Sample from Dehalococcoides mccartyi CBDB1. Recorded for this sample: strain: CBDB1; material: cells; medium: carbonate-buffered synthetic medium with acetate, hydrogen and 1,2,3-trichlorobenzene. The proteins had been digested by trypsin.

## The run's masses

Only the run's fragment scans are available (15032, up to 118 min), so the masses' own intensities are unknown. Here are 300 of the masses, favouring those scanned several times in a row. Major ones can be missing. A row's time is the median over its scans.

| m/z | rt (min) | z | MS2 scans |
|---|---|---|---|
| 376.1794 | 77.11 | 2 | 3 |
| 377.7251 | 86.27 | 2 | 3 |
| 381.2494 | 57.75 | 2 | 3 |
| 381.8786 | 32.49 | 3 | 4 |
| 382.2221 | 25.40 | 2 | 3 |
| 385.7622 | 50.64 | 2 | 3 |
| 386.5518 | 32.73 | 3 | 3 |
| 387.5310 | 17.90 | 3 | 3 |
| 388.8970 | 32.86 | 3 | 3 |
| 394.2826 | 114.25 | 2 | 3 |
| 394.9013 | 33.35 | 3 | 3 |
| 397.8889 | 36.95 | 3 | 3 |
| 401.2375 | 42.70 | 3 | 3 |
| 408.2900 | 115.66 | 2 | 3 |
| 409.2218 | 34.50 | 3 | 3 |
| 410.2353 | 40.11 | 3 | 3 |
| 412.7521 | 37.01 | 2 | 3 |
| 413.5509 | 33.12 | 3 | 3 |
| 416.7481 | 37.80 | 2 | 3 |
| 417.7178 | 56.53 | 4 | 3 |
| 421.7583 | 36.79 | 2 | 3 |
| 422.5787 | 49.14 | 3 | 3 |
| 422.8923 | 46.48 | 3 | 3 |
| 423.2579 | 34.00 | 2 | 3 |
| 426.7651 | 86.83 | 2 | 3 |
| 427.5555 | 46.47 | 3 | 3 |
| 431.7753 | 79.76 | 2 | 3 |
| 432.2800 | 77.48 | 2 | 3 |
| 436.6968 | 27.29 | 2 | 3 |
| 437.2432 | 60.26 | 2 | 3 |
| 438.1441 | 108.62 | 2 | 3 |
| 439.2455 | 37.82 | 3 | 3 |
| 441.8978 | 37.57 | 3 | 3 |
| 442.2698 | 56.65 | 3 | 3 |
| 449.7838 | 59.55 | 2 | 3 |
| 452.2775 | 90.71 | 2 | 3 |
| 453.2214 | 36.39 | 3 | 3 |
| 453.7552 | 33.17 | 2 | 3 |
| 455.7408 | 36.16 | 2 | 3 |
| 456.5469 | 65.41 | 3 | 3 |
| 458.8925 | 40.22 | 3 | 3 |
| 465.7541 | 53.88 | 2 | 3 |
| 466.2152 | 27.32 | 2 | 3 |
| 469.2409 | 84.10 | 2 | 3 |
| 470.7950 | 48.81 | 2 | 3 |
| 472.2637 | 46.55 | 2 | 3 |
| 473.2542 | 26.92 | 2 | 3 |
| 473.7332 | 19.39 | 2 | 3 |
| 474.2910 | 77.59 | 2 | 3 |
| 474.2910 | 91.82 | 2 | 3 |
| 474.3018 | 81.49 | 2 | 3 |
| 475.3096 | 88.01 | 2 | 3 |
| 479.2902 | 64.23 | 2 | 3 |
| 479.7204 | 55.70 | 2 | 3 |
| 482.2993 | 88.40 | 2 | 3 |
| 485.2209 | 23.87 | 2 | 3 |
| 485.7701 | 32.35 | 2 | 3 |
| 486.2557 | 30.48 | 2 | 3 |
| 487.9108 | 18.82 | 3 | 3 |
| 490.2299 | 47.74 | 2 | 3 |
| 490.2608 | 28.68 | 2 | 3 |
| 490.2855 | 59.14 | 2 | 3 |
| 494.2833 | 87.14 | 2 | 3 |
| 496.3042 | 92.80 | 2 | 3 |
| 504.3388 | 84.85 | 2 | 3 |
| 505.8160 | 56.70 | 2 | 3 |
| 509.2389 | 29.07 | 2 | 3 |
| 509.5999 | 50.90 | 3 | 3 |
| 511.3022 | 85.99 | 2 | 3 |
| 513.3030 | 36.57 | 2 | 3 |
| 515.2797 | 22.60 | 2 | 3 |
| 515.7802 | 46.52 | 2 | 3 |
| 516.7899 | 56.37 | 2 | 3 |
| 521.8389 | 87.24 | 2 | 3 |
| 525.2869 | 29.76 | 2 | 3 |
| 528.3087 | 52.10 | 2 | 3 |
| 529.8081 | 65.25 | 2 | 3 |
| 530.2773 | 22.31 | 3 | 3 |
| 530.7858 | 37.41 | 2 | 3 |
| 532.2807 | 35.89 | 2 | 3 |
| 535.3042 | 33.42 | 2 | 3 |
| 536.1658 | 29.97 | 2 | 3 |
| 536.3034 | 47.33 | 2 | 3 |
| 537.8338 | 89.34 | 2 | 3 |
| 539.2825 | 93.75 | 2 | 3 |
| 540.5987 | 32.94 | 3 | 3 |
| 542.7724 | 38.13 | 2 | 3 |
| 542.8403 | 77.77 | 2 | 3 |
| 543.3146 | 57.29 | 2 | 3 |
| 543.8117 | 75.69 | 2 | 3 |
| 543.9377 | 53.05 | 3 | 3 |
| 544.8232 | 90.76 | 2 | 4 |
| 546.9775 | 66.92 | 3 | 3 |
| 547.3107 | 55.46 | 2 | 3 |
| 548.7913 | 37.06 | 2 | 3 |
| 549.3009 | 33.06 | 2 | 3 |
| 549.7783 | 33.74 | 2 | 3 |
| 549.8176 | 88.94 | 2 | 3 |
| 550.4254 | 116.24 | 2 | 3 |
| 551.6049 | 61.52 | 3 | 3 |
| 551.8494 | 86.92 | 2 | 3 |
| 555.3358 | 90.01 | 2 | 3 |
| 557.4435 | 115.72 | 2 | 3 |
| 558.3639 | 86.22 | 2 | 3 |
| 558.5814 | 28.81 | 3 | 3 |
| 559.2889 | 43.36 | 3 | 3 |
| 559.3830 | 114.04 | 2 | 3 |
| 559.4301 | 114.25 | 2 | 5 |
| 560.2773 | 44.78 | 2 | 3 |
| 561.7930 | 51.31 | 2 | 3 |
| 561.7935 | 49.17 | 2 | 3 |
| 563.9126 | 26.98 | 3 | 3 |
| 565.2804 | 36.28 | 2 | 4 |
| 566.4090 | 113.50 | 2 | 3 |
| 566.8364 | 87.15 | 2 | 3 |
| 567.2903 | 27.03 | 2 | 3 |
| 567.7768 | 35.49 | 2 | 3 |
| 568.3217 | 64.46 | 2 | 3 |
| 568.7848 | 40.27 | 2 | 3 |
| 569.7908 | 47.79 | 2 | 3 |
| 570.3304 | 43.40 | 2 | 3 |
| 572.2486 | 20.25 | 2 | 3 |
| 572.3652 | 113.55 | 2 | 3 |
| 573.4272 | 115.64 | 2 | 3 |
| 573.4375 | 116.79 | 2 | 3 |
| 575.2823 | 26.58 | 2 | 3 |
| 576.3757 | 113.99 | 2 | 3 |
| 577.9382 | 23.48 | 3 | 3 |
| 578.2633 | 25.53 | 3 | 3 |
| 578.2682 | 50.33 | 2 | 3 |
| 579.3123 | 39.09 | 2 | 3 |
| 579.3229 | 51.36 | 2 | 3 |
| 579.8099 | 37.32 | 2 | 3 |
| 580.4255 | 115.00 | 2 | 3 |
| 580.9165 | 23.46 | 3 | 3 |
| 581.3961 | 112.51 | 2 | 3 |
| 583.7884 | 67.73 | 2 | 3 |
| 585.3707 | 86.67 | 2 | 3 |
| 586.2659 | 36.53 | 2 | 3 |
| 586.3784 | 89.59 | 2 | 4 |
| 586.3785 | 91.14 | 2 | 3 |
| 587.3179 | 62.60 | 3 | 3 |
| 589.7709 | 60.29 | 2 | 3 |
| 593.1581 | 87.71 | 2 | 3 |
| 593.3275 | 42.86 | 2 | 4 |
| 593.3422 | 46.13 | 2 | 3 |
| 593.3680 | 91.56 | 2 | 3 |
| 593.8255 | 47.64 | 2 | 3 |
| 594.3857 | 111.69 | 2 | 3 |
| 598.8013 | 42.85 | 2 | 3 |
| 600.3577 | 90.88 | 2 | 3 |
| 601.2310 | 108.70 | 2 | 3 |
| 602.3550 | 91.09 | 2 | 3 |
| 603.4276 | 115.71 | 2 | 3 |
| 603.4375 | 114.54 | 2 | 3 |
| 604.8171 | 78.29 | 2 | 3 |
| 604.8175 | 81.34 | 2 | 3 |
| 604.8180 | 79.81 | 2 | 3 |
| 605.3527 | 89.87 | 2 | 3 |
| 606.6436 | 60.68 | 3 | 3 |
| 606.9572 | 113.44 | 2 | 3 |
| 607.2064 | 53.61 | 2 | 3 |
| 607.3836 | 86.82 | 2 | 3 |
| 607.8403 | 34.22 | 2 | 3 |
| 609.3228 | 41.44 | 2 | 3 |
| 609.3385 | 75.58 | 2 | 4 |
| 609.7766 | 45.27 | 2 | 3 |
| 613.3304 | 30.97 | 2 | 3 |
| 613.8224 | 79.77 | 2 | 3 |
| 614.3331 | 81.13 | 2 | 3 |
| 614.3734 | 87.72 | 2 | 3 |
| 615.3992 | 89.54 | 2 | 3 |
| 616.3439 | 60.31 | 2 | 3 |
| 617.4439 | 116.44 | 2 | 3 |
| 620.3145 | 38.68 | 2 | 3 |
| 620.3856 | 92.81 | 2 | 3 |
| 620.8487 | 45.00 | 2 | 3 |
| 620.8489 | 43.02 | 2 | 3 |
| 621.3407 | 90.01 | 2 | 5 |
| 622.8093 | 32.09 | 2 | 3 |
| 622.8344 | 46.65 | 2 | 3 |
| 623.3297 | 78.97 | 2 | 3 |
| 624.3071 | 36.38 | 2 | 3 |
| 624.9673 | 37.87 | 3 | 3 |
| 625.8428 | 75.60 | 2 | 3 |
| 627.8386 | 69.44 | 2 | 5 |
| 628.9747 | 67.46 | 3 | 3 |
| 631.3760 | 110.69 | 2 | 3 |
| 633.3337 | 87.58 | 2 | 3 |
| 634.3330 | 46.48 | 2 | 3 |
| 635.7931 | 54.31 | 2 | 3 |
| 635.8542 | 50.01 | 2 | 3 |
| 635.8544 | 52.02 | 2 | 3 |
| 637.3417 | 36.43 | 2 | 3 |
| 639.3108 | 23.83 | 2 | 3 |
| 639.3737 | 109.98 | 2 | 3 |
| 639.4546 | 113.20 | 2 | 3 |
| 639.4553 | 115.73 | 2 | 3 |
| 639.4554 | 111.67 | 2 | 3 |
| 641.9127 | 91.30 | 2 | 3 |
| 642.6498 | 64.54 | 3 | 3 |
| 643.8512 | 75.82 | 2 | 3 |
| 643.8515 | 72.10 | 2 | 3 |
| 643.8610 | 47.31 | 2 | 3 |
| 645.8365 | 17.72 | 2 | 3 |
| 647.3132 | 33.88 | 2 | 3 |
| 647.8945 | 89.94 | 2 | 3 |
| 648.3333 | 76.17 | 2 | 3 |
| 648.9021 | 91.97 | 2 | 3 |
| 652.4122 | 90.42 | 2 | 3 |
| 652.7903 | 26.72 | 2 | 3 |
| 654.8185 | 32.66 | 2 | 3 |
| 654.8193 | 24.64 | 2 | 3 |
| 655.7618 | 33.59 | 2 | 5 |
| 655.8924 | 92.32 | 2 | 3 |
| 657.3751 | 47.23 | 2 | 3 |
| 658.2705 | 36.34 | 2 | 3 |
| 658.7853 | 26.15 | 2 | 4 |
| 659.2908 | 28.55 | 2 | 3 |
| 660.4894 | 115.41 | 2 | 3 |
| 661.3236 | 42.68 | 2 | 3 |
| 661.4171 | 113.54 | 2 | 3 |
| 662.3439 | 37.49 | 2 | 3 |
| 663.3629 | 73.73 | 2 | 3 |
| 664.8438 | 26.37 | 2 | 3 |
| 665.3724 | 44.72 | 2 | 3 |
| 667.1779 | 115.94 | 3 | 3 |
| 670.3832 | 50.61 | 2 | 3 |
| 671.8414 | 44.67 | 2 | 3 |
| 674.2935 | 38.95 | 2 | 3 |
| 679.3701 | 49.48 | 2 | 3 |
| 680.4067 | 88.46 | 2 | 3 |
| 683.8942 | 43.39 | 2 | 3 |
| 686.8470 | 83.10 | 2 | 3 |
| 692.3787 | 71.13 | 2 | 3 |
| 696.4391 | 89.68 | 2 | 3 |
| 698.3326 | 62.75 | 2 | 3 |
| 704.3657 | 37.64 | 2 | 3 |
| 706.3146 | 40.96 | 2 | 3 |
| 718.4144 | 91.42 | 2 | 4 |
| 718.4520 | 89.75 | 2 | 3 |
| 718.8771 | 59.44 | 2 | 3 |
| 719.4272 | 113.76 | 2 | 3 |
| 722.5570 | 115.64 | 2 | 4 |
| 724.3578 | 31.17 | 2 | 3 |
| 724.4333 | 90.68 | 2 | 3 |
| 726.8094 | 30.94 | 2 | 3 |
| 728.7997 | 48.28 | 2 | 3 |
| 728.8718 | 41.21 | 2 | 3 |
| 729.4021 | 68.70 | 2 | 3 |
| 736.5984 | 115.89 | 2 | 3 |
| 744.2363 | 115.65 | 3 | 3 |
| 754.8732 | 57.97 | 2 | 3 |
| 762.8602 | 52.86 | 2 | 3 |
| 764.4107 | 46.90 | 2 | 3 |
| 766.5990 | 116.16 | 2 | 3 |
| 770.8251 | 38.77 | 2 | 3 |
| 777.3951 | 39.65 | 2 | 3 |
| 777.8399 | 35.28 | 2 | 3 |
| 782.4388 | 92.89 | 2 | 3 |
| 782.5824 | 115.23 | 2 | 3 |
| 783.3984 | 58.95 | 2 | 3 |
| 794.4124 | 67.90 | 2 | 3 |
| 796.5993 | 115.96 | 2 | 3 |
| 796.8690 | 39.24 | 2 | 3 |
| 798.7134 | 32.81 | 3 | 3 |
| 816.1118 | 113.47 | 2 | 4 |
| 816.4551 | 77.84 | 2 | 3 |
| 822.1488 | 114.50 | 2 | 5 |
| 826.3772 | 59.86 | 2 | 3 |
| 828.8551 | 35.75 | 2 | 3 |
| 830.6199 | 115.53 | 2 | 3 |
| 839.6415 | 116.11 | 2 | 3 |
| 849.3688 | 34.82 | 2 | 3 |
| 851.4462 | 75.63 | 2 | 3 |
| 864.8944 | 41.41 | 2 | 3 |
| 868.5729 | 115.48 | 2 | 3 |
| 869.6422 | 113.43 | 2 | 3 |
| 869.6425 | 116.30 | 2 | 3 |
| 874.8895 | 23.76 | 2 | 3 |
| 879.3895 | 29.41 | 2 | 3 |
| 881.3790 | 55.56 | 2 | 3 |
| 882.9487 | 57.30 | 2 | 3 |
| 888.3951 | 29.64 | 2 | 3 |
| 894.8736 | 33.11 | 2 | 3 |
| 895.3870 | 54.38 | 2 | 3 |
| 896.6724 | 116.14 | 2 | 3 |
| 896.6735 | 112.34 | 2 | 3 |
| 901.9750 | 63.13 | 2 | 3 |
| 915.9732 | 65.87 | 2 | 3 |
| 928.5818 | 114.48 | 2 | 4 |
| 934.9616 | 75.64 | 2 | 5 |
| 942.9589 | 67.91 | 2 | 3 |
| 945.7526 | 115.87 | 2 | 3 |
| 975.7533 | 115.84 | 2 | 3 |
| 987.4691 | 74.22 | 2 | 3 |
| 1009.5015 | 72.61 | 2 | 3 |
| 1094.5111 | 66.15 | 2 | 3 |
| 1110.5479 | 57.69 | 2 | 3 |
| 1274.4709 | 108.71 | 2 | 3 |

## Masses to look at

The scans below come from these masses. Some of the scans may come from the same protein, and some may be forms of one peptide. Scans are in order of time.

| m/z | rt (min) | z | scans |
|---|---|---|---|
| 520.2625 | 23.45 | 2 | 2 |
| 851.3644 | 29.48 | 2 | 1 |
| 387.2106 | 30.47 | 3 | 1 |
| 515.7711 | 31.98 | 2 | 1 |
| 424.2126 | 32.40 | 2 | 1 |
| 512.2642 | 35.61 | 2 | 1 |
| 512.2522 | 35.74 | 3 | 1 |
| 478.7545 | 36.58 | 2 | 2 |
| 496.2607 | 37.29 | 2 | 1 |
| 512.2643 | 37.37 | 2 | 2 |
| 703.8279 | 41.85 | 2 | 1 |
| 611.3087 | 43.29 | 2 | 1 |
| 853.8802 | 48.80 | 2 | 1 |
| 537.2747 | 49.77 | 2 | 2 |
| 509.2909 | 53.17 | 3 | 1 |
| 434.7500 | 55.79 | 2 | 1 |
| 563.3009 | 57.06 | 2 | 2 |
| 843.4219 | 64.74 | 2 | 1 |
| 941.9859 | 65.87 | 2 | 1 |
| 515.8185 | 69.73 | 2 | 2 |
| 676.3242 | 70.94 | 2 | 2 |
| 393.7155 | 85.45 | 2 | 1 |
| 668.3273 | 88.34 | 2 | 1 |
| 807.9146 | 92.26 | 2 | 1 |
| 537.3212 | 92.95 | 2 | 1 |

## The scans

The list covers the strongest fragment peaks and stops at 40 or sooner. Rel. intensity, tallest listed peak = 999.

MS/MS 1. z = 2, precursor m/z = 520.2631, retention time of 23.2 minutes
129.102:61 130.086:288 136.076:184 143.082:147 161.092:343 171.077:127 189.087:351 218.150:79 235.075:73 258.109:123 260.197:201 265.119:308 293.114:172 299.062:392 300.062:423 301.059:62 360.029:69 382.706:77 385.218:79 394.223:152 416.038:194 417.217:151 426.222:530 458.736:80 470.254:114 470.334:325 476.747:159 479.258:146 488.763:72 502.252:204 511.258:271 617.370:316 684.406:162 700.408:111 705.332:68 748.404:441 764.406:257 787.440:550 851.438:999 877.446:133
Candidate: STSM(+15.99)M(+15.99)PIIK 99%
Protein: Tubulin-like protein CetZ (cetZ, A0A916NUN7)
Peak annotations:
851.438	y7
787.440	y7-CH4SO
426.222	y7^2
189.087	b2
161.092	a2
470.334	y4
617.370	y5
130.086	y1-NH3
511.258	precursor-H2O^2
764.406	y6
260.197	y2
476.747	y8^2
394.223	y7-CH4SO^2
417.217	y7-H2O^2
171.077	b2-H2O
258.109	b3-H2O
700.408	y6-CH4SO
382.706	y6^2
235.075	SM(+15.99) internal
129.102	y1-H2O

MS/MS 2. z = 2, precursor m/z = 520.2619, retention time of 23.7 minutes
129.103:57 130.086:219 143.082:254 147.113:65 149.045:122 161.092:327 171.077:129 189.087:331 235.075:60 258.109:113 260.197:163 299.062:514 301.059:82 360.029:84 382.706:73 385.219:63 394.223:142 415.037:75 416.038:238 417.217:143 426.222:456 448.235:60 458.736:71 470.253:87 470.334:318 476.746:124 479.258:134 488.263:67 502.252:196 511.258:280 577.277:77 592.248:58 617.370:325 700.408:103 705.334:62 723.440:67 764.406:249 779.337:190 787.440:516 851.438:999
The same precursor as scan 1. Recurring here: scan 1's y2, y4, y5, y6, y6^2, y7, y7^2 and y8^2.
Candidate: STSM(+15.99)M(+15.99)PIIK 99%
Protein: Tubulin-like protein CetZ (cetZ, A0A916NUN7)
Peak annotations:
851.438	y7
787.440	y7-CH4SO
426.222	y7^2
189.087	b2
161.092	a2
617.370	y5
470.334	y4
511.258	precursor-H2O^2
764.406	y6
130.086	y1-NH3
260.197	y2
417.217	y7-H2O^2
394.223	y7-CH4SO^2
171.077	b2-H2O
476.746	y8^2
258.109	b3-H2O
700.408	y6-CH4SO
382.706	y6^2
488.263	precursor-CH4SO^2
147.113	y1
235.075	SM(+15.99) internal
129.103	y1-H2O

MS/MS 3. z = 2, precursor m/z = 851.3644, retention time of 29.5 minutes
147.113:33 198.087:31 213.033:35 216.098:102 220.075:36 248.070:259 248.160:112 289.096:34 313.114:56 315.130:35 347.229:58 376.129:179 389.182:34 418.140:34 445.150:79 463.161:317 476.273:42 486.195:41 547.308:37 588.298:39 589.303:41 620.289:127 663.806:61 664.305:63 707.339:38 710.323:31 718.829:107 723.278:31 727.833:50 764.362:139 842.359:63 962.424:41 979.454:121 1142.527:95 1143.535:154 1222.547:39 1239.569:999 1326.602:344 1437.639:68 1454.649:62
Candidate: SC(+57.02)QSPYQSGC(+57.02)AEVTK 99%
Protein: Adenylate kinase (adk, Q3ZZQ3)
Peak annotations:
1239.569	y11
1326.602	y12
463.161	b4
248.070	b2
376.129	b3
764.362	y7
620.289	y11^2
979.454	y9
248.160	y2
718.829	y13-H2O^2
216.098	QS internal
445.150	b4-H2O
1437.639	y13-NH3
664.305	y12^2 isotope
842.359	precursor-H2O^2
1454.649	y13
663.806	y12^2
347.229	y3
727.833	y13^2
476.273	y4
962.424	y9-NH3
1222.547	y11-NH3
707.339	y6
547.308	y5
220.075	a2
289.096	C(+57.02)Q internal
389.182	PYQ internal
418.140	GC(+57.02)AE internal
147.113	y1
723.278	b6
198.087	QS-H2O internal

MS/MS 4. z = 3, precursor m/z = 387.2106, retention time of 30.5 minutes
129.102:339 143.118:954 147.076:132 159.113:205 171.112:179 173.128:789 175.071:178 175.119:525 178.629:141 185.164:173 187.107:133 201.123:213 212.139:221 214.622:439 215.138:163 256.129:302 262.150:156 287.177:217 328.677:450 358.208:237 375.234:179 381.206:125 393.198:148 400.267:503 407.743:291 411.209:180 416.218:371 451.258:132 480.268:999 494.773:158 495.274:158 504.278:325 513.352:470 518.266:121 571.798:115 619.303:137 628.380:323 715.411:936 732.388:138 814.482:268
Candidate: RRDIDELSR 99%
Protein: Tubulin-like protein CetZ (cetZ, A0A916NUN7)
Peak annotations:
175.119	y1
328.677	b5^2
214.622	b3^2
504.278	y4
358.208	y3-NH3
411.209	b3-NH3
375.234	y3
262.150	y2
393.198	b6^2
732.388	y6
619.303	y5
381.206	precursor-H2O^3

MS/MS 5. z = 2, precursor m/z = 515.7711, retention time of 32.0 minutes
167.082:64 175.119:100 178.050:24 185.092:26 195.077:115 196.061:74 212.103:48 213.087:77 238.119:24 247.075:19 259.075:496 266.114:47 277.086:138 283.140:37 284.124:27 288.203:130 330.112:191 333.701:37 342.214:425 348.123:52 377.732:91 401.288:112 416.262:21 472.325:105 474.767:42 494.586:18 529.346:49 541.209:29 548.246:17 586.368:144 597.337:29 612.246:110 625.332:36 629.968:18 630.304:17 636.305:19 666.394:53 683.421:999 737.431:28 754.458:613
Candidate: EM(+15.99)APNAIIR 99%
Protein: Tubulin-like protein CetZ (cetZ, A0A916NUN7)
Peak annotations:
683.421	y6
754.458	y7
259.075	b2-H2O
342.214	y6^2
330.112	b3-H2O
586.368	y5
277.086	b2
288.203	y2
401.288	y3
612.246	b6-H2O
472.325	y4
175.119	y1
377.732	y7^2
213.087	b2-CH4SO
666.394	y6-NH3
348.123	b3
212.103	PN internal
333.701	y6-NH3^2
283.140	APN internal
541.209	b5-H2O
737.431	y7-NH3
284.124	b3-CH4SO

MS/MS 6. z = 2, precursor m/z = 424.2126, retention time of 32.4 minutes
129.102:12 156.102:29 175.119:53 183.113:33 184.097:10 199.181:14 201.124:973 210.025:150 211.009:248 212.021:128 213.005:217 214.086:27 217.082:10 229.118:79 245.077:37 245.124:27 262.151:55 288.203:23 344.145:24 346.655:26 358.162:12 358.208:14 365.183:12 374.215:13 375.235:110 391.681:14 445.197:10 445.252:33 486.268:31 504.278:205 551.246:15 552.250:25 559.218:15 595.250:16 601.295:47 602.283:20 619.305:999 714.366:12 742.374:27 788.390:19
Compared with scan 4, this peptide measures about 312.20 Da lighter. Recurring here: scan 4's y1, y2, y3, y4 and y5.
Candidate: DIDELSR 99%
Protein: Tubulin-like protein CetZ (cetZ, A0A916NUN7)
Peak annotations:
619.305	y5
201.124	a2
504.278	y4
375.235	y3
229.118	b2
262.151	y2
175.119	y1
601.295	y5-H2O
245.077	DE internal
486.268	y4-H2O
245.124	y2-NH3
344.145	b3
602.283	y5-NH3
358.208	y3-NH3
358.162	IDE internal
217.082	DE-CO internal

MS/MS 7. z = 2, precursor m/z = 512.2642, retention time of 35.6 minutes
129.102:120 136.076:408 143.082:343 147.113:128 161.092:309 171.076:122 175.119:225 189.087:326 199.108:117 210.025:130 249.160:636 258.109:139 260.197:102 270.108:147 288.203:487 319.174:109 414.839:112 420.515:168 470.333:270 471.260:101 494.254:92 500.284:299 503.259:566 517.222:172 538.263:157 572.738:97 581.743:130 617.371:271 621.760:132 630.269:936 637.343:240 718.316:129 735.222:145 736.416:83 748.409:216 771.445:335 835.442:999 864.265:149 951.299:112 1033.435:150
Compared with scan 2, the neutral mass is about 16.00 Da lighter. Recurring here: scan 2's b2, y1, y2, y4 and y5. Shifted by that mass: that scan's y6 to 748.409, y7 to 835.442.
Candidate: STSMM(+15.99)PIIK 98%
Protein: Tubulin-like protein CetZ (cetZ, A0A916NUN7)
Peak annotations:
835.442	y7
503.259	precursor-H2O^2
771.445	y7-CH4SO
189.087	b2
161.092	a2
617.371	y5
470.333	y4
748.409	y6
258.109	b3-H2O
147.113	y1
171.076	b2-H2O
129.102	y1-H2O
260.197	y2

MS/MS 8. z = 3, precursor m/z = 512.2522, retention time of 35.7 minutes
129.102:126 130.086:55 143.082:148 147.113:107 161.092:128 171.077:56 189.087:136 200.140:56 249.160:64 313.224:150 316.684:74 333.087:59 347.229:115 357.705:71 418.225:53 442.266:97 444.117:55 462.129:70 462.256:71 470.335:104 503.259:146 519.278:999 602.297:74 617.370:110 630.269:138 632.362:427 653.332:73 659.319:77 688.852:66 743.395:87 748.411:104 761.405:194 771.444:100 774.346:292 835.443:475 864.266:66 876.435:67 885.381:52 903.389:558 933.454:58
Candidate: KAIEC(+57.02)GDELGDTVK 99%
Protein: Adenylate kinase (adk, Q3ZZQ3)
Peak annotations:
519.278	y5
903.389	b8
632.362	y6
774.346	b7
761.405	y7
313.224	b3
129.102	y1-H2O
347.229	y3
147.113	y1
442.266	b4
743.395	y7-H2O
659.319	b6
316.684	y6^2
602.297	b5
462.256	y4
462.129	EC(+57.02)GD internal
876.435	y8
333.087	C(+57.02)GD internal
933.454	y9
200.140	b2
130.086	y1-NH3
885.381	b8-H2O

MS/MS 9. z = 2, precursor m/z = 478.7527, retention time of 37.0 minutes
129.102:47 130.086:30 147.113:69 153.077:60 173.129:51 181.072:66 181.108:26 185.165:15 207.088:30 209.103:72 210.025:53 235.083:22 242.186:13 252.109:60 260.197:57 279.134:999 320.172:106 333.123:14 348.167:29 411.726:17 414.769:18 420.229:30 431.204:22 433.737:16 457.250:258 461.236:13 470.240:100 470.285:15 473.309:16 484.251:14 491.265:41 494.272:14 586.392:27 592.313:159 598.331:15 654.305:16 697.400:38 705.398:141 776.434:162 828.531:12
Candidate: (+43.01)-HALTAC(+57.02)LK 90%
Protein: Glycine zipper family protein (cbdbA1285, A0A916KMY4)
Peak annotations:
776.434	y7
592.313	y5
705.398	y6
470.240	precursor-NH3^2
147.113	y1
181.072	b1
153.077	a1
252.109	b2
260.197	y2
129.102	y1-H2O
491.265	y4
130.086	y1-NH3
420.229	y3
333.123	TAC(+57.02) internal
242.186	y2-H2O

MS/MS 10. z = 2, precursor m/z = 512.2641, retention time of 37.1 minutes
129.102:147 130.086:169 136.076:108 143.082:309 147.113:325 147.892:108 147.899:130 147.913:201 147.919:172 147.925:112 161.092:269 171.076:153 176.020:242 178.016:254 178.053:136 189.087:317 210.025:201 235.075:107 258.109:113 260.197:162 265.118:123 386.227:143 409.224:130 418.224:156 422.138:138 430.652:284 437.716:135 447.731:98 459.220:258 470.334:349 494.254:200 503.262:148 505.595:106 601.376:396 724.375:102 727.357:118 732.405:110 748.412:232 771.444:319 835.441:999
The same precursor as scan 7, but 2 min later. A modification may sit on another residue here, which would move the fragments between the two sites. Shared peaks include scan 7's b2, y1, y2, y4, y6 and y7.
Candidate: STSM(+15.99)MPIIK 90%; STSMM(+15.99)PIIK 10%
The peaks do not settle the modification site.
Protein: Tubulin-like protein CetZ (cetZ, A0A916NUN7)
Peak annotations (best match):
835.441	y7
601.376	y5
470.334	y4
147.113	y1
771.444	y7-CH4SO
189.087	b2
161.092	a2
748.412	y6
130.086	y1-NH3
260.197	y2
418.224	y7^2
171.076	b2-H2O
503.262	precursor-H2O^2
129.102	y1-H2O
386.227	y7-CH4SO^2
258.109	b3-H2O
235.075	SM(+15.99) internal

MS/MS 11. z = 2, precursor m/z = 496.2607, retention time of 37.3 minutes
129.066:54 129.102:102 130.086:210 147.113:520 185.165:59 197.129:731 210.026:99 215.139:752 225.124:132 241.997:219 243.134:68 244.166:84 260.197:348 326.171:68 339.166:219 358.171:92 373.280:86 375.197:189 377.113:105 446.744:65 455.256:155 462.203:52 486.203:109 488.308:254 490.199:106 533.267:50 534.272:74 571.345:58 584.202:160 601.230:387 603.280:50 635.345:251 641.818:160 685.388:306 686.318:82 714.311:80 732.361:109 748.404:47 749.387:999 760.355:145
Candidate: EINM(+15.99)DIIK 99%
Protein: Tubulin-like protein CetZ (cetZ, A0A916NUN7)
Peak annotations:
749.387	y6
215.139	a2
147.113	y1
601.230	b5-H2O
260.197	y2
685.388	y6-CH4SO
488.308	y4
635.345	y5
339.166	b3-H2O
130.086	y1-NH3
375.197	y6^2
225.124	b2-H2O
486.203	b4-H2O
732.361	y6-NH3
490.199	INM(+15.99)D internal
377.113	NM(+15.99)D internal
129.102	y1-H2O
373.280	y3
714.311	b6-H2O
243.134	b2
571.345	y5-CH4SO

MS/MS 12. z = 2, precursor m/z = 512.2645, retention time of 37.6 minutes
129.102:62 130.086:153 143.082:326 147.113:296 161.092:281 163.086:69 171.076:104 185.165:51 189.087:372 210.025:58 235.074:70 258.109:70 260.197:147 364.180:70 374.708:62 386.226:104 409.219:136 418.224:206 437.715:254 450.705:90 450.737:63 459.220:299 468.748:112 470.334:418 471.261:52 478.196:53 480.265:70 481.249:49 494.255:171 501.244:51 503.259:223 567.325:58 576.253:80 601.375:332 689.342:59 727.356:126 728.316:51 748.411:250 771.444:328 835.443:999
Same precursor as scan 7, but 2 min later. A modification may sit on another residue here, which would move the fragments between the two sites. Recurring here: scan 7's b2, y1, y2, y4, y6 and y7.
Candidate: STSM(+15.99)MPIIK 95%
Protein: Tubulin-like protein CetZ (cetZ, A0A916NUN7)
Peak annotations:
835.443	y7
470.334	y4
189.087	b2
601.375	y5
771.444	y7-CH4SO
147.113	y1
161.092	a2
748.411	y6
503.259	precursor-H2O^2
418.224	y7^2
130.086	y1-NH3
260.197	y2
409.219	y7-H2O^2
468.748	y8^2
171.076	b2-H2O
386.226	y7-CH4SO^2
258.109	b3-H2O
480.265	precursor-CH4SO^2
235.074	SM(+15.99) internal
374.708	y6^2
129.102	y1-H2O

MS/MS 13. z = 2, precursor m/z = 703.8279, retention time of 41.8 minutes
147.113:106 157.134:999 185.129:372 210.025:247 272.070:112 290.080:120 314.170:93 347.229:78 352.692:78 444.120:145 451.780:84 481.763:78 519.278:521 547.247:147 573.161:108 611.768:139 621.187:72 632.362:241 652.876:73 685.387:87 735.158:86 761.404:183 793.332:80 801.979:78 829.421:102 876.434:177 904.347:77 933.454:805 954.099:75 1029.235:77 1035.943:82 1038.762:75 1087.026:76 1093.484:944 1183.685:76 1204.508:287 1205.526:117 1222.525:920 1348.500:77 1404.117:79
Against scan 8, this peptide measures about 128.09 Da lighter. Recurring here: scan 8's y1, y3, y5, y6, y7, y8 and y9. Shifted by that mass: that scan's b3 to 185.129 (b2 here), b4 to 314.170 (b3 here).
Candidate: AIEC(+57.02)GDELGDTVK 99%
Protein: Adenylate kinase (adk, Q3ZZQ3)
Peak annotations:
157.134	a2
1093.484	y10
1222.525	y11
933.454	y9
519.278	y5
185.129	b2
1204.508	y11-H2O
632.362	y6
761.404	y7
876.434	y8
547.247	y10^2
611.768	y11^2
290.080	EC(+57.02) internal
272.070	EC(+57.02)-H2O internal
147.113	y1
314.170	b3
347.229	y3

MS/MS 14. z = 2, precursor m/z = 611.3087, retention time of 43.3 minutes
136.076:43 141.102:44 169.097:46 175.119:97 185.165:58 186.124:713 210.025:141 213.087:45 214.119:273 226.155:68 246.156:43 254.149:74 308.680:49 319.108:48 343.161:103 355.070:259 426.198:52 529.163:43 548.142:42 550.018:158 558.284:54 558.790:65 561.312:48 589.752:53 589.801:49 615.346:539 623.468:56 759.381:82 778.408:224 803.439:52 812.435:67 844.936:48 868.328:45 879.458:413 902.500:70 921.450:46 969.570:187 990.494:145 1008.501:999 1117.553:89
Candidate: NVETYPELTR 99%
Protein: Glycosyl transferase (cbdbA1071, A0A916NVG4)
Peak annotations:
1008.501	y8
186.124	a2
615.346	y5
879.458	y7
214.119	b2
778.408	y6
990.494	y8-H2O
343.161	b3
175.119	y1
426.198	b4-H2O
136.076	immonium Y

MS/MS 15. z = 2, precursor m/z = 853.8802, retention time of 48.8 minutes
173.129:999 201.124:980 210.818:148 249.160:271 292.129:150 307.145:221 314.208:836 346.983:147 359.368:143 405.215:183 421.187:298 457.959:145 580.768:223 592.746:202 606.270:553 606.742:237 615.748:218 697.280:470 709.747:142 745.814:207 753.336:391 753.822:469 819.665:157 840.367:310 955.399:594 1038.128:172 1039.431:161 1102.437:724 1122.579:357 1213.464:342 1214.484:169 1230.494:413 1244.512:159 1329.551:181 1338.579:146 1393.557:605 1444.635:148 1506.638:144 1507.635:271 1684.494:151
Candidate: TVLYQM(+15.99)DSFGQNC(+57.02)K 99%
Protein: Glycine zipper family protein (cbdbA1285, A0A916KMY4)
Peak annotations:
173.129	a2
201.124	b2
314.208	b3
1102.437	y9
1393.557	y11
955.399	y8
606.270	y5
697.280	y11^2
753.822	y12^2
1230.494	y10
753.336	y6
1213.464	y10-NH3
840.367	y7
421.187	y3
606.742	y10-H2O^2
307.145	y2
615.748	y10^2
405.215	LYQ internal
1329.551	y11-CH4SO
292.129	YQ internal
1506.638	y12

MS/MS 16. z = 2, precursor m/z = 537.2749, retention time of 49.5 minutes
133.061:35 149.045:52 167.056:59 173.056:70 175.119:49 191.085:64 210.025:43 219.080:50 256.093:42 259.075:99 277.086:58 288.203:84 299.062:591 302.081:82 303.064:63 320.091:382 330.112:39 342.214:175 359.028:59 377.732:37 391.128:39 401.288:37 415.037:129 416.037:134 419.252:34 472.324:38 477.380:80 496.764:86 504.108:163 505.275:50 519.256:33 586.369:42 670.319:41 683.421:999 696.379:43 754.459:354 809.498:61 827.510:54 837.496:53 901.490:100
Against scan 5, this peptide measures about 43.01 Da heavier. Recurring here: scan 5's y2, y3, y4, y5, y6, y6^2, y7 and y7^2. Shifted by that mass: scan 5's b2 to 320.091, b3 to 391.128.
Candidate: (+43.01)-EM(+15.99)APNAIIR 90%
Protein: Tubulin-like protein CetZ (cetZ, A0A916NUN7)
Peak annotations:
683.421	y6
320.091	b2
754.459	y7
342.214	y6^2
901.490	y8
288.203	y2
302.081	b2-H2O
173.056	b1
191.085	M(+15.99)A-CO internal
837.496	y8-CH4SO
219.080	M(+15.99)A internal
505.275	precursor-CH4SO^2
175.119	y1
256.093	b2-CH4SO
586.369	y5
391.128	b3
472.324	y4
401.288	y3
377.732	y7^2

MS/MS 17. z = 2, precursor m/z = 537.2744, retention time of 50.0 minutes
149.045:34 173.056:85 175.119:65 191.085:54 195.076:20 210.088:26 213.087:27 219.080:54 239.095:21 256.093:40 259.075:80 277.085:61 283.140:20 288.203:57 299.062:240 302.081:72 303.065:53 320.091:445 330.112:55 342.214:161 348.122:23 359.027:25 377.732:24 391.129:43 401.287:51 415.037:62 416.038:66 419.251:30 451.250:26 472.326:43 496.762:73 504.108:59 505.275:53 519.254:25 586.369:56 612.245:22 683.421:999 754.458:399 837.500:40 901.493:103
Same precursor as scan 16. Shared peaks include scan 16's y3, y4, y5, y6, y6^2, y7, y7^2 and y8.
Candidate: (+43.01)-EM(+15.99)APNAIIR 90%
Protein: Tubulin-like protein CetZ (cetZ, A0A916NUN7)
Peak annotations:
683.421	y6
320.091	b2
754.458	y7
342.214	y6^2
901.493	y8
173.056	b1
302.081	b2-H2O
175.119	y1
288.203	y2
586.369	y5
219.080	M(+15.99)A internal
191.085	M(+15.99)A-CO internal
505.275	precursor-CH4SO^2
401.287	y3
391.129	b3
472.326	y4
256.093	b2-CH4SO
837.500	y8-CH4SO
419.251	y8-CH4SO^2
451.250	y8^2
377.732	y7^2
283.140	APN internal

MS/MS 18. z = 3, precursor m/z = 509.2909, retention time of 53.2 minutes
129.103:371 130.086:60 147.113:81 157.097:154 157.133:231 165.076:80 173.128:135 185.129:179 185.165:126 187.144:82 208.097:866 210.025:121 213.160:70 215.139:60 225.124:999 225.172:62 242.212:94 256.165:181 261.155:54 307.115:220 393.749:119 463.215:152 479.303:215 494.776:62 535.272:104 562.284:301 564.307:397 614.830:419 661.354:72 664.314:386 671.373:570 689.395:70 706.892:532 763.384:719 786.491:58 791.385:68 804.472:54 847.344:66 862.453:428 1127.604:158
Candidate: IAITPENREELLK 98%
Protein: YlxR domain-containing protein (cbdbA948, A0A916KMK1)
Peak annotations:
671.373	y11^2
706.892	y12^2
614.830	y10^2
564.307	y9^2
129.103	y1-H2O
157.133	a2
185.129	b2
1127.604	y9
187.144	y3^2
147.113	y1
130.086	y1-NH3

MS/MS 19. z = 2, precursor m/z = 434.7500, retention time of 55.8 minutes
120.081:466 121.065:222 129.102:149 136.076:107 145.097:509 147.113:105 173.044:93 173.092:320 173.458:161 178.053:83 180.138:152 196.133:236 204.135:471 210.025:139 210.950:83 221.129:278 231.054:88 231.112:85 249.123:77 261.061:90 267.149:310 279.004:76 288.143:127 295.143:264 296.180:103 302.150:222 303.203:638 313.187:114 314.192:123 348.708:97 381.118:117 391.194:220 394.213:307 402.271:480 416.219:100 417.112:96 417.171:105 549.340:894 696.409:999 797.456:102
Candidate: ATFFVVGK 99%
Protein: Glycosyl transferase (cbdbA1071, A0A916NVG4)
Peak annotations:
696.409	y6
549.340	y5
303.203	y3
145.097	a2
402.271	y4
204.135	y2
120.081	immonium F
173.092	b2
267.149	FF-CO internal
394.213	FFV internal
221.129	TF-CO internal
295.143	FF internal
302.150	b3-H2O
129.102	y1-H2O
147.113	y1
797.456	y7
348.708	y6^2
231.112	TF-H2O internal
249.123	TF internal

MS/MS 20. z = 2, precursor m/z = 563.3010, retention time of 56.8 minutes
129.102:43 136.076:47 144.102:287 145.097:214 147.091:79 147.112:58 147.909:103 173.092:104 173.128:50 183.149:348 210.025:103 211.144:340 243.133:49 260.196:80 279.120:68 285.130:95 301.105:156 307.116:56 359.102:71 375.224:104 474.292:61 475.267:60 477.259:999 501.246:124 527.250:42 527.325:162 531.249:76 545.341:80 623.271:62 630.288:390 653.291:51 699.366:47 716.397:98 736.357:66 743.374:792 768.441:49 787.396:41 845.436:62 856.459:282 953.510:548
Candidate: TAPLIEYYR 99%
Protein: Adenylate kinase (adk, Q3ZZQ3)
Peak annotations:
477.259	y7^2
743.374	y5
953.510	y7
630.288	y4
183.149	PL-CO internal
211.144	PL internal
856.459	y6
145.097	a2
501.246	y3
173.092	b2
243.133	IE internal
136.076	immonium Y

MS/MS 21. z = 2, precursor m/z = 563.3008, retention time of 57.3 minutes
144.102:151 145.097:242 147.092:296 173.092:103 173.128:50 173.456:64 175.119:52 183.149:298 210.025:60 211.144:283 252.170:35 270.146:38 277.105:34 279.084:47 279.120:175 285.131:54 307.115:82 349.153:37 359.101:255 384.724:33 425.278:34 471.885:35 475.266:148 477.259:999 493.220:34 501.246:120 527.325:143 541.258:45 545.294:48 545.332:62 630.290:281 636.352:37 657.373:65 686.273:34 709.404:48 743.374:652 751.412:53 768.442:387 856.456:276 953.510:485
Same precursor as scan 20. The peaks in common include scan 20's b2, y3, y4, y5, y6, y7 and y7^2.
Candidate: TAPLIEYYR 99%
Protein: Adenylate kinase (adk, Q3ZZQ3)
Peak annotations:
477.259	y7^2
743.374	y5
953.510	y7
183.149	PL-CO internal
211.144	PL internal
630.290	y4
856.456	y6
145.097	a2
501.246	y3
173.092	b2
175.119	y1
270.146	b3

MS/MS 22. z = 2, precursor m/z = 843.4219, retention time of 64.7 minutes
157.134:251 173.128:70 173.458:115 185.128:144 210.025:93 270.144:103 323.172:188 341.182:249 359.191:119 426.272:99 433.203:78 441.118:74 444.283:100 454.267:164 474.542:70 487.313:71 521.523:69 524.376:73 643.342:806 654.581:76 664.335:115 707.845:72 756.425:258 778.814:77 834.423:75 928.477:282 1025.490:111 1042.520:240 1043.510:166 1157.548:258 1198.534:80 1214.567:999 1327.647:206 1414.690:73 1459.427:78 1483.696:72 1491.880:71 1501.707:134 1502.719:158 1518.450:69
Candidate: AISSLGDNGDLPLEER 99%
Protein: Holliday junction branch migration complex subunit RuvA (ruvA, Q3ZZK6)
Peak annotations:
1214.567	y11
643.342	y5
928.477	y8
756.425	y6
1157.548	y10
157.134	a2
341.182	b4-H2O
1042.520	y9
1327.647	y12
1043.510	b11
454.267	b5-H2O
1502.719	y14 isotope
185.128	b2
1501.707	y14
359.191	b4
664.335	y12^2
1025.490	b11-H2O
433.203	y3
834.423	precursor-H2O^2
1414.690	y13
1483.696	y14-H2O
707.845	y13^2

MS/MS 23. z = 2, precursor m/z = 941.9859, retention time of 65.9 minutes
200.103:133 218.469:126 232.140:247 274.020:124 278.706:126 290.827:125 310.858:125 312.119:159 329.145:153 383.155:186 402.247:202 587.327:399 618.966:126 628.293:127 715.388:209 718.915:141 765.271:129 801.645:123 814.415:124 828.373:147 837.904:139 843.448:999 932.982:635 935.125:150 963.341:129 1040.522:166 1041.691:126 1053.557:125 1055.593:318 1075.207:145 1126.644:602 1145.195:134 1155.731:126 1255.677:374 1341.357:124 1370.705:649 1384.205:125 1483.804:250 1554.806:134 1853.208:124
Candidate: QAEALDEALVQQGQGIGR 99%
Protein: Adenylate kinase (adk, Q3ZZQ3)
Peak annotations:
843.448	y8
1370.705	y13
932.982	precursor-H2O^2
1126.644	y11
587.327	y6
1255.677	y12
1055.593	y10
1483.804	y14
232.140	y2
715.388	y7
402.247	y4
383.155	b4-NH3
1040.522	b10
312.119	b3-NH3
329.145	b3
828.373	b8
200.103	b2
628.293	b6

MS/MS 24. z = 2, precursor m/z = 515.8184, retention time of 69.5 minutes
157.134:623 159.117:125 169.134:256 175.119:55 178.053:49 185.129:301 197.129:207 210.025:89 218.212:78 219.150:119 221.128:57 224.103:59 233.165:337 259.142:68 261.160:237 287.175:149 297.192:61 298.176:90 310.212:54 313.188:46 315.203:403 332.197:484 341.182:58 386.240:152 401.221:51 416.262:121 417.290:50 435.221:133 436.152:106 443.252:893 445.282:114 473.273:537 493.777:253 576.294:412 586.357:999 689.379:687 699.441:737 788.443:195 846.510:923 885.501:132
Candidate: ALFLISAPAK 99%
Protein: Tubulin-like protein CetZ (cetZ, A0A916NUN7)
Peak annotations:
586.357	y6
846.510	y8
699.441	y7
157.134	a2
473.273	y5
332.197	b3
315.203	y3
233.165	LF-CO internal
185.129	b2
261.160	LF internal
386.240	y4
445.282	b4
298.176	y3-NH3
297.192	y3-H2O
417.290	a4

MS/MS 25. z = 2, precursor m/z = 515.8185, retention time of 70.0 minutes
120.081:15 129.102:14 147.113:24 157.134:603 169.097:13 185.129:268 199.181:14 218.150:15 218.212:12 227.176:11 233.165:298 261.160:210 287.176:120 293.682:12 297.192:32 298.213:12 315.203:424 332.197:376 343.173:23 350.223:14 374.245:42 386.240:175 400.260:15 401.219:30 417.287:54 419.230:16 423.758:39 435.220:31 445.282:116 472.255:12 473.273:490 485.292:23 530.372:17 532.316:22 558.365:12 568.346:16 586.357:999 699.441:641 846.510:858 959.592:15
The same precursor as scan 24. Shared peaks include that scan's b3, b4, y3, y4, y5, y6, y7 and y8.
Candidate: ALFLISAPAK 99%
Protein: Tubulin-like protein CetZ (cetZ, A0A916NUN7)
Peak annotations:
586.357	y6
846.510	y8
699.441	y7
157.134	a2
473.273	y5
315.203	y3
332.197	b3
233.165	LF-CO internal
185.129	b2
261.160	LF internal
386.240	y4
445.282	b4
417.287	a4
374.245	LFL internal
423.758	y8^2
297.192	y3-H2O
147.113	y1
530.372	a5
568.346	y6-H2O
959.592	y9
120.081	immonium F
218.150	y2
129.102	y1-H2O
199.181	LI-CO internal
350.223	y7^2
169.097	AP internal
293.682	y6^2
558.365	b5
227.176	LI internal

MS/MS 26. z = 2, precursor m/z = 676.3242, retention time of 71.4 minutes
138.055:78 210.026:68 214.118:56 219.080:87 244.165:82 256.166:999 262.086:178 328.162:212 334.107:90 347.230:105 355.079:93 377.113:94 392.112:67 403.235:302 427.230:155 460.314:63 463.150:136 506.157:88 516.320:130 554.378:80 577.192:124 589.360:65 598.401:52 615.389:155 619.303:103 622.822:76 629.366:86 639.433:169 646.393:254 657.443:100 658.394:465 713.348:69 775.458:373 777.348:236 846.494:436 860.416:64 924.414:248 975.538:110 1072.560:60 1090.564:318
Candidate: (+43.01)-AM(+15.99)DEAVSELSLK 85%
Protein: Tubulin-like protein CetZ (cetZ, A0A916NUN7)
Peak annotations:
846.494	y8
775.458	y7
1090.564	y10
262.086	b2
463.150	M(+15.99)DEA internal
577.192	b5
975.538	y9
347.230	y3
619.303	y11^2
377.113	b3
506.157	b4
392.112	M(+15.99)DE internal
589.360	y5
460.314	y4
1072.560	y10-H2O

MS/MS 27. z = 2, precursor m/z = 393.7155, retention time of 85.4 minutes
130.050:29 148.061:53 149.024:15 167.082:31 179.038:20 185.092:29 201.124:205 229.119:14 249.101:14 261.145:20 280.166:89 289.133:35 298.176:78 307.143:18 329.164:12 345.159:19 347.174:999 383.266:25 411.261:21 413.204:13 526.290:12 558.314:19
Candidate: DIPSLLE 99%
Protein: Tubulin-like protein CetZ (cetZ, A0A916NUN7)
Peak annotations:
201.124	a2
298.176	a3
148.061	y1
130.050	y1-H2O
411.261	IPSL internal
261.145	y2
558.314	y5
229.119	b2
413.204	b4
526.290	b5

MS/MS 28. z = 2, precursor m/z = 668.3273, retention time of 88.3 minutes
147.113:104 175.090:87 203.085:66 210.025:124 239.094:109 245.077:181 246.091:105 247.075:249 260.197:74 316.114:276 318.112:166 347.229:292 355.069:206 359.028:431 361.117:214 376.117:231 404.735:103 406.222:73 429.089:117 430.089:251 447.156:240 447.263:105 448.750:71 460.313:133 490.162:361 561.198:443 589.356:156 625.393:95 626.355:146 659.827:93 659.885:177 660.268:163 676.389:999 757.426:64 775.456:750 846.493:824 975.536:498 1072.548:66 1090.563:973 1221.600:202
Against scan 26, the neutral mass is about 15.99 Da lighter. Recurring here: scan 26's y3, y4, y5, y7, y8, y9 and y10. Moved by the same mass: that scan's b2 to 246.091, b3 to 361.117, b4 to 490.162, b5 to 561.198.
Candidate: (+43.01)-AMDEAVSELSLK 90%
Protein: Tubulin-like protein CetZ (cetZ, A0A916NUN7)
Peak annotations:
676.389	y6
1090.563	y10
846.493	y8
775.456	y7
975.536	y9
561.198	b5
490.162	b4
347.229	y3
316.114	DEA internal
247.075	MD internal
447.156	MDEA internal
376.117	MDE internal
361.117	b3
1221.600	y11
245.077	DE internal
660.268	b6
589.356	y5
460.313	y4
246.091	b2
147.113	y1
260.197	y2
1072.548	y10-H2O

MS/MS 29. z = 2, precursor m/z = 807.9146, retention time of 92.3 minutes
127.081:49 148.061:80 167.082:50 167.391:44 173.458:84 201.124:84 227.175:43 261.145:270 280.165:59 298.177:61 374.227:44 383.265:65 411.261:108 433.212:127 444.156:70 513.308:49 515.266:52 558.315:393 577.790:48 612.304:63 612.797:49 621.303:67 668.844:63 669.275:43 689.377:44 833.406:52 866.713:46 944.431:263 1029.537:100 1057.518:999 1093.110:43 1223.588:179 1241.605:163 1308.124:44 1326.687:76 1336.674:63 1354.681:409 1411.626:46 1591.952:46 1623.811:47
Against scan 27, this peptide measures about 828.40 Da heavier. Recurring here: that scan's y1, y2 and y5. Moved by the same mass: scan 27's b2 to 1057.518 (b9 here), b4 to 1241.605 (b11 here), b5 to 1354.681 (b12 here).
Candidate: DIDELSRDIPSLLE 90%
Protein: Tubulin-like protein CetZ (cetZ, A0A916NUN7)
Peak annotations:
1057.518	b9
1354.681	b12
558.315	y5
261.145	y2
944.431	b8
1223.588	b11-H2O
1241.605	b11
411.261	IPSL internal
201.124	a2
148.061	y1
1326.687	a12
621.303	b11^2
668.844	b12-H2O^2
612.304	b11-H2O^2
1336.674	b12-H2O
298.177	IPS internal
280.165	IPS-H2O internal
612.797	b11-NH3^2
577.790	b10^2
374.227	y3
227.175	LL internal

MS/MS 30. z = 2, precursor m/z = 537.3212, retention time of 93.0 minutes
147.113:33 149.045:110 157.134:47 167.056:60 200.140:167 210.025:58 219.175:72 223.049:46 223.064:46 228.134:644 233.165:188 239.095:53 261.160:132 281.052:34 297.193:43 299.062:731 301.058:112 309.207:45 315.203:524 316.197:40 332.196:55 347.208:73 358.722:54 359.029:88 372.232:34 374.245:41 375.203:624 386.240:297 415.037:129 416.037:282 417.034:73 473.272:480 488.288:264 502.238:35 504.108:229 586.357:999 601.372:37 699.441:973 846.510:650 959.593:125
Against scan 25, this peptide measures about 43.01 Da heavier. Shared peaks include scan 25's y1, y3, y4, y5, y6, y7, y8 and y9. Moved by the same mass: scan 25's b2 to 228.134, b3 to 375.203, b4 to 488.288, b5 to 601.372.
Candidate: (+43.01)-ALFLISAPAK 90%
Protein: Tubulin-like protein CetZ (cetZ, A0A916NUN7)
Peak annotations:
586.357	y6
699.441	y7
846.510	y8
228.134	b2
375.203	b3
315.203	y3
473.272	y5
386.240	y4
488.288	b4
233.165	LF-CO internal
200.140	a2
261.160	LF internal
959.593	y9
347.208	a3
297.193	y3-H2O
374.245	LFL internal
601.372	b5
147.113	y1

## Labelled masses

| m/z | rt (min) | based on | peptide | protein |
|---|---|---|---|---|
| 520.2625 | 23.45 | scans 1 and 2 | STSM(+15.99)M(+15.99)PIIK | cetZ |
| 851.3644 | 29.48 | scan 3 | SC(+57.02)QSPYQSGC(+57.02)AEVTK | adk |
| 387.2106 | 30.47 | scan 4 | RRDIDELSR | cetZ |
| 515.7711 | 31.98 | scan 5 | EM(+15.99)APNAIIR | cetZ |
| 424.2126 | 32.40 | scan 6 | DIDELSR | cetZ |
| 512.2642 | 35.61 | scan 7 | STSMM(+15.99)PIIK | cetZ |
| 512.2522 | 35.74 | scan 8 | KAIEC(+57.02)GDELGDTVK | adk |
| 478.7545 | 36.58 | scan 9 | (+43.01)-HALTAC(+57.02)LK | Glycine zipper family protein (A0A916KMY4) |
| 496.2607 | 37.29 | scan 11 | EINM(+15.99)DIIK | cetZ |
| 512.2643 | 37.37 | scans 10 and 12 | STSM(+15.99)MPIIK | cetZ |
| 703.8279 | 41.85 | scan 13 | AIEC(+57.02)GDELGDTVK | adk |
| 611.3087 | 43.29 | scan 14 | NVETYPELTR | Glycosyl transferase (A0A916NVG4) |
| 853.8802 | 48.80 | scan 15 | TVLYQM(+15.99)DSFGQNC(+57.02)K | Glycine zipper family protein (A0A916KMY4) |
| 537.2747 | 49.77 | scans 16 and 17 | (+43.01)-EM(+15.99)APNAIIR | cetZ |
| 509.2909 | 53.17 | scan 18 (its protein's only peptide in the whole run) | IAITPENREELLK | cbdbA948 (rests on one peptide) |
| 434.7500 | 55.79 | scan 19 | ATFFVVGK | Glycosyl transferase (A0A916NVG4) |
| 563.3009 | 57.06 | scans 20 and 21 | TAPLIEYYR | adk |
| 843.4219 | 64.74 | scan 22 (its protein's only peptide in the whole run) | AISSLGDNGDLPLEER | ruvA (rests on one peptide) |
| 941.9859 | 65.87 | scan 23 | QAEALDEALVQQGQGIGR | adk |
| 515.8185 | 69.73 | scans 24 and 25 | ALFLISAPAK | cetZ |
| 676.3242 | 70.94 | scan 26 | (+43.01)-AM(+15.99)DEAVSELSLK | cetZ |
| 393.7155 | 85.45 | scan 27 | DIPSLLE | cetZ |
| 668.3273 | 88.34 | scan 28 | (+43.01)-AMDEAVSELSLK | cetZ |
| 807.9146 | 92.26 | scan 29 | DIDELSRDIPSLLE | cetZ |
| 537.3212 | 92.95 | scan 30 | (+43.01)-ALFLISAPAK | cetZ |

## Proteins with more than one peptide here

- Scans 1, 2, 4, 5, 6, 7, 10, 11, 12, 16, 17, 24, 25, 26, 27, 28, 29 and 30: 9 peptides of Tubulin-like protein CetZ (cetZ, A0A916NUN7). These scans cover residues 273-284, 293-310, 318-326, 359-367 and 377-392 of its 392 residues.
- Scans 3, 8, 13, 20, 21 and 23: 5 peptides of Adenylate kinase (adk, Q3ZZQ3). These scans cover residues 38-51, 93-110, 133-147 and 179-187 of its 216 residues.
- Scans 9 and 15: 2 peptides of Glycine zipper family protein (cbdbA1285, A0A916KMY4). These scans cover residues 38-51 and 58-65 of its 154 residues.
- Scans 14 and 19: 2 peptides of Glycosyl transferase (cbdbA1071, A0A916NVG4). These scans cover residues 309-326 of its 479 residues.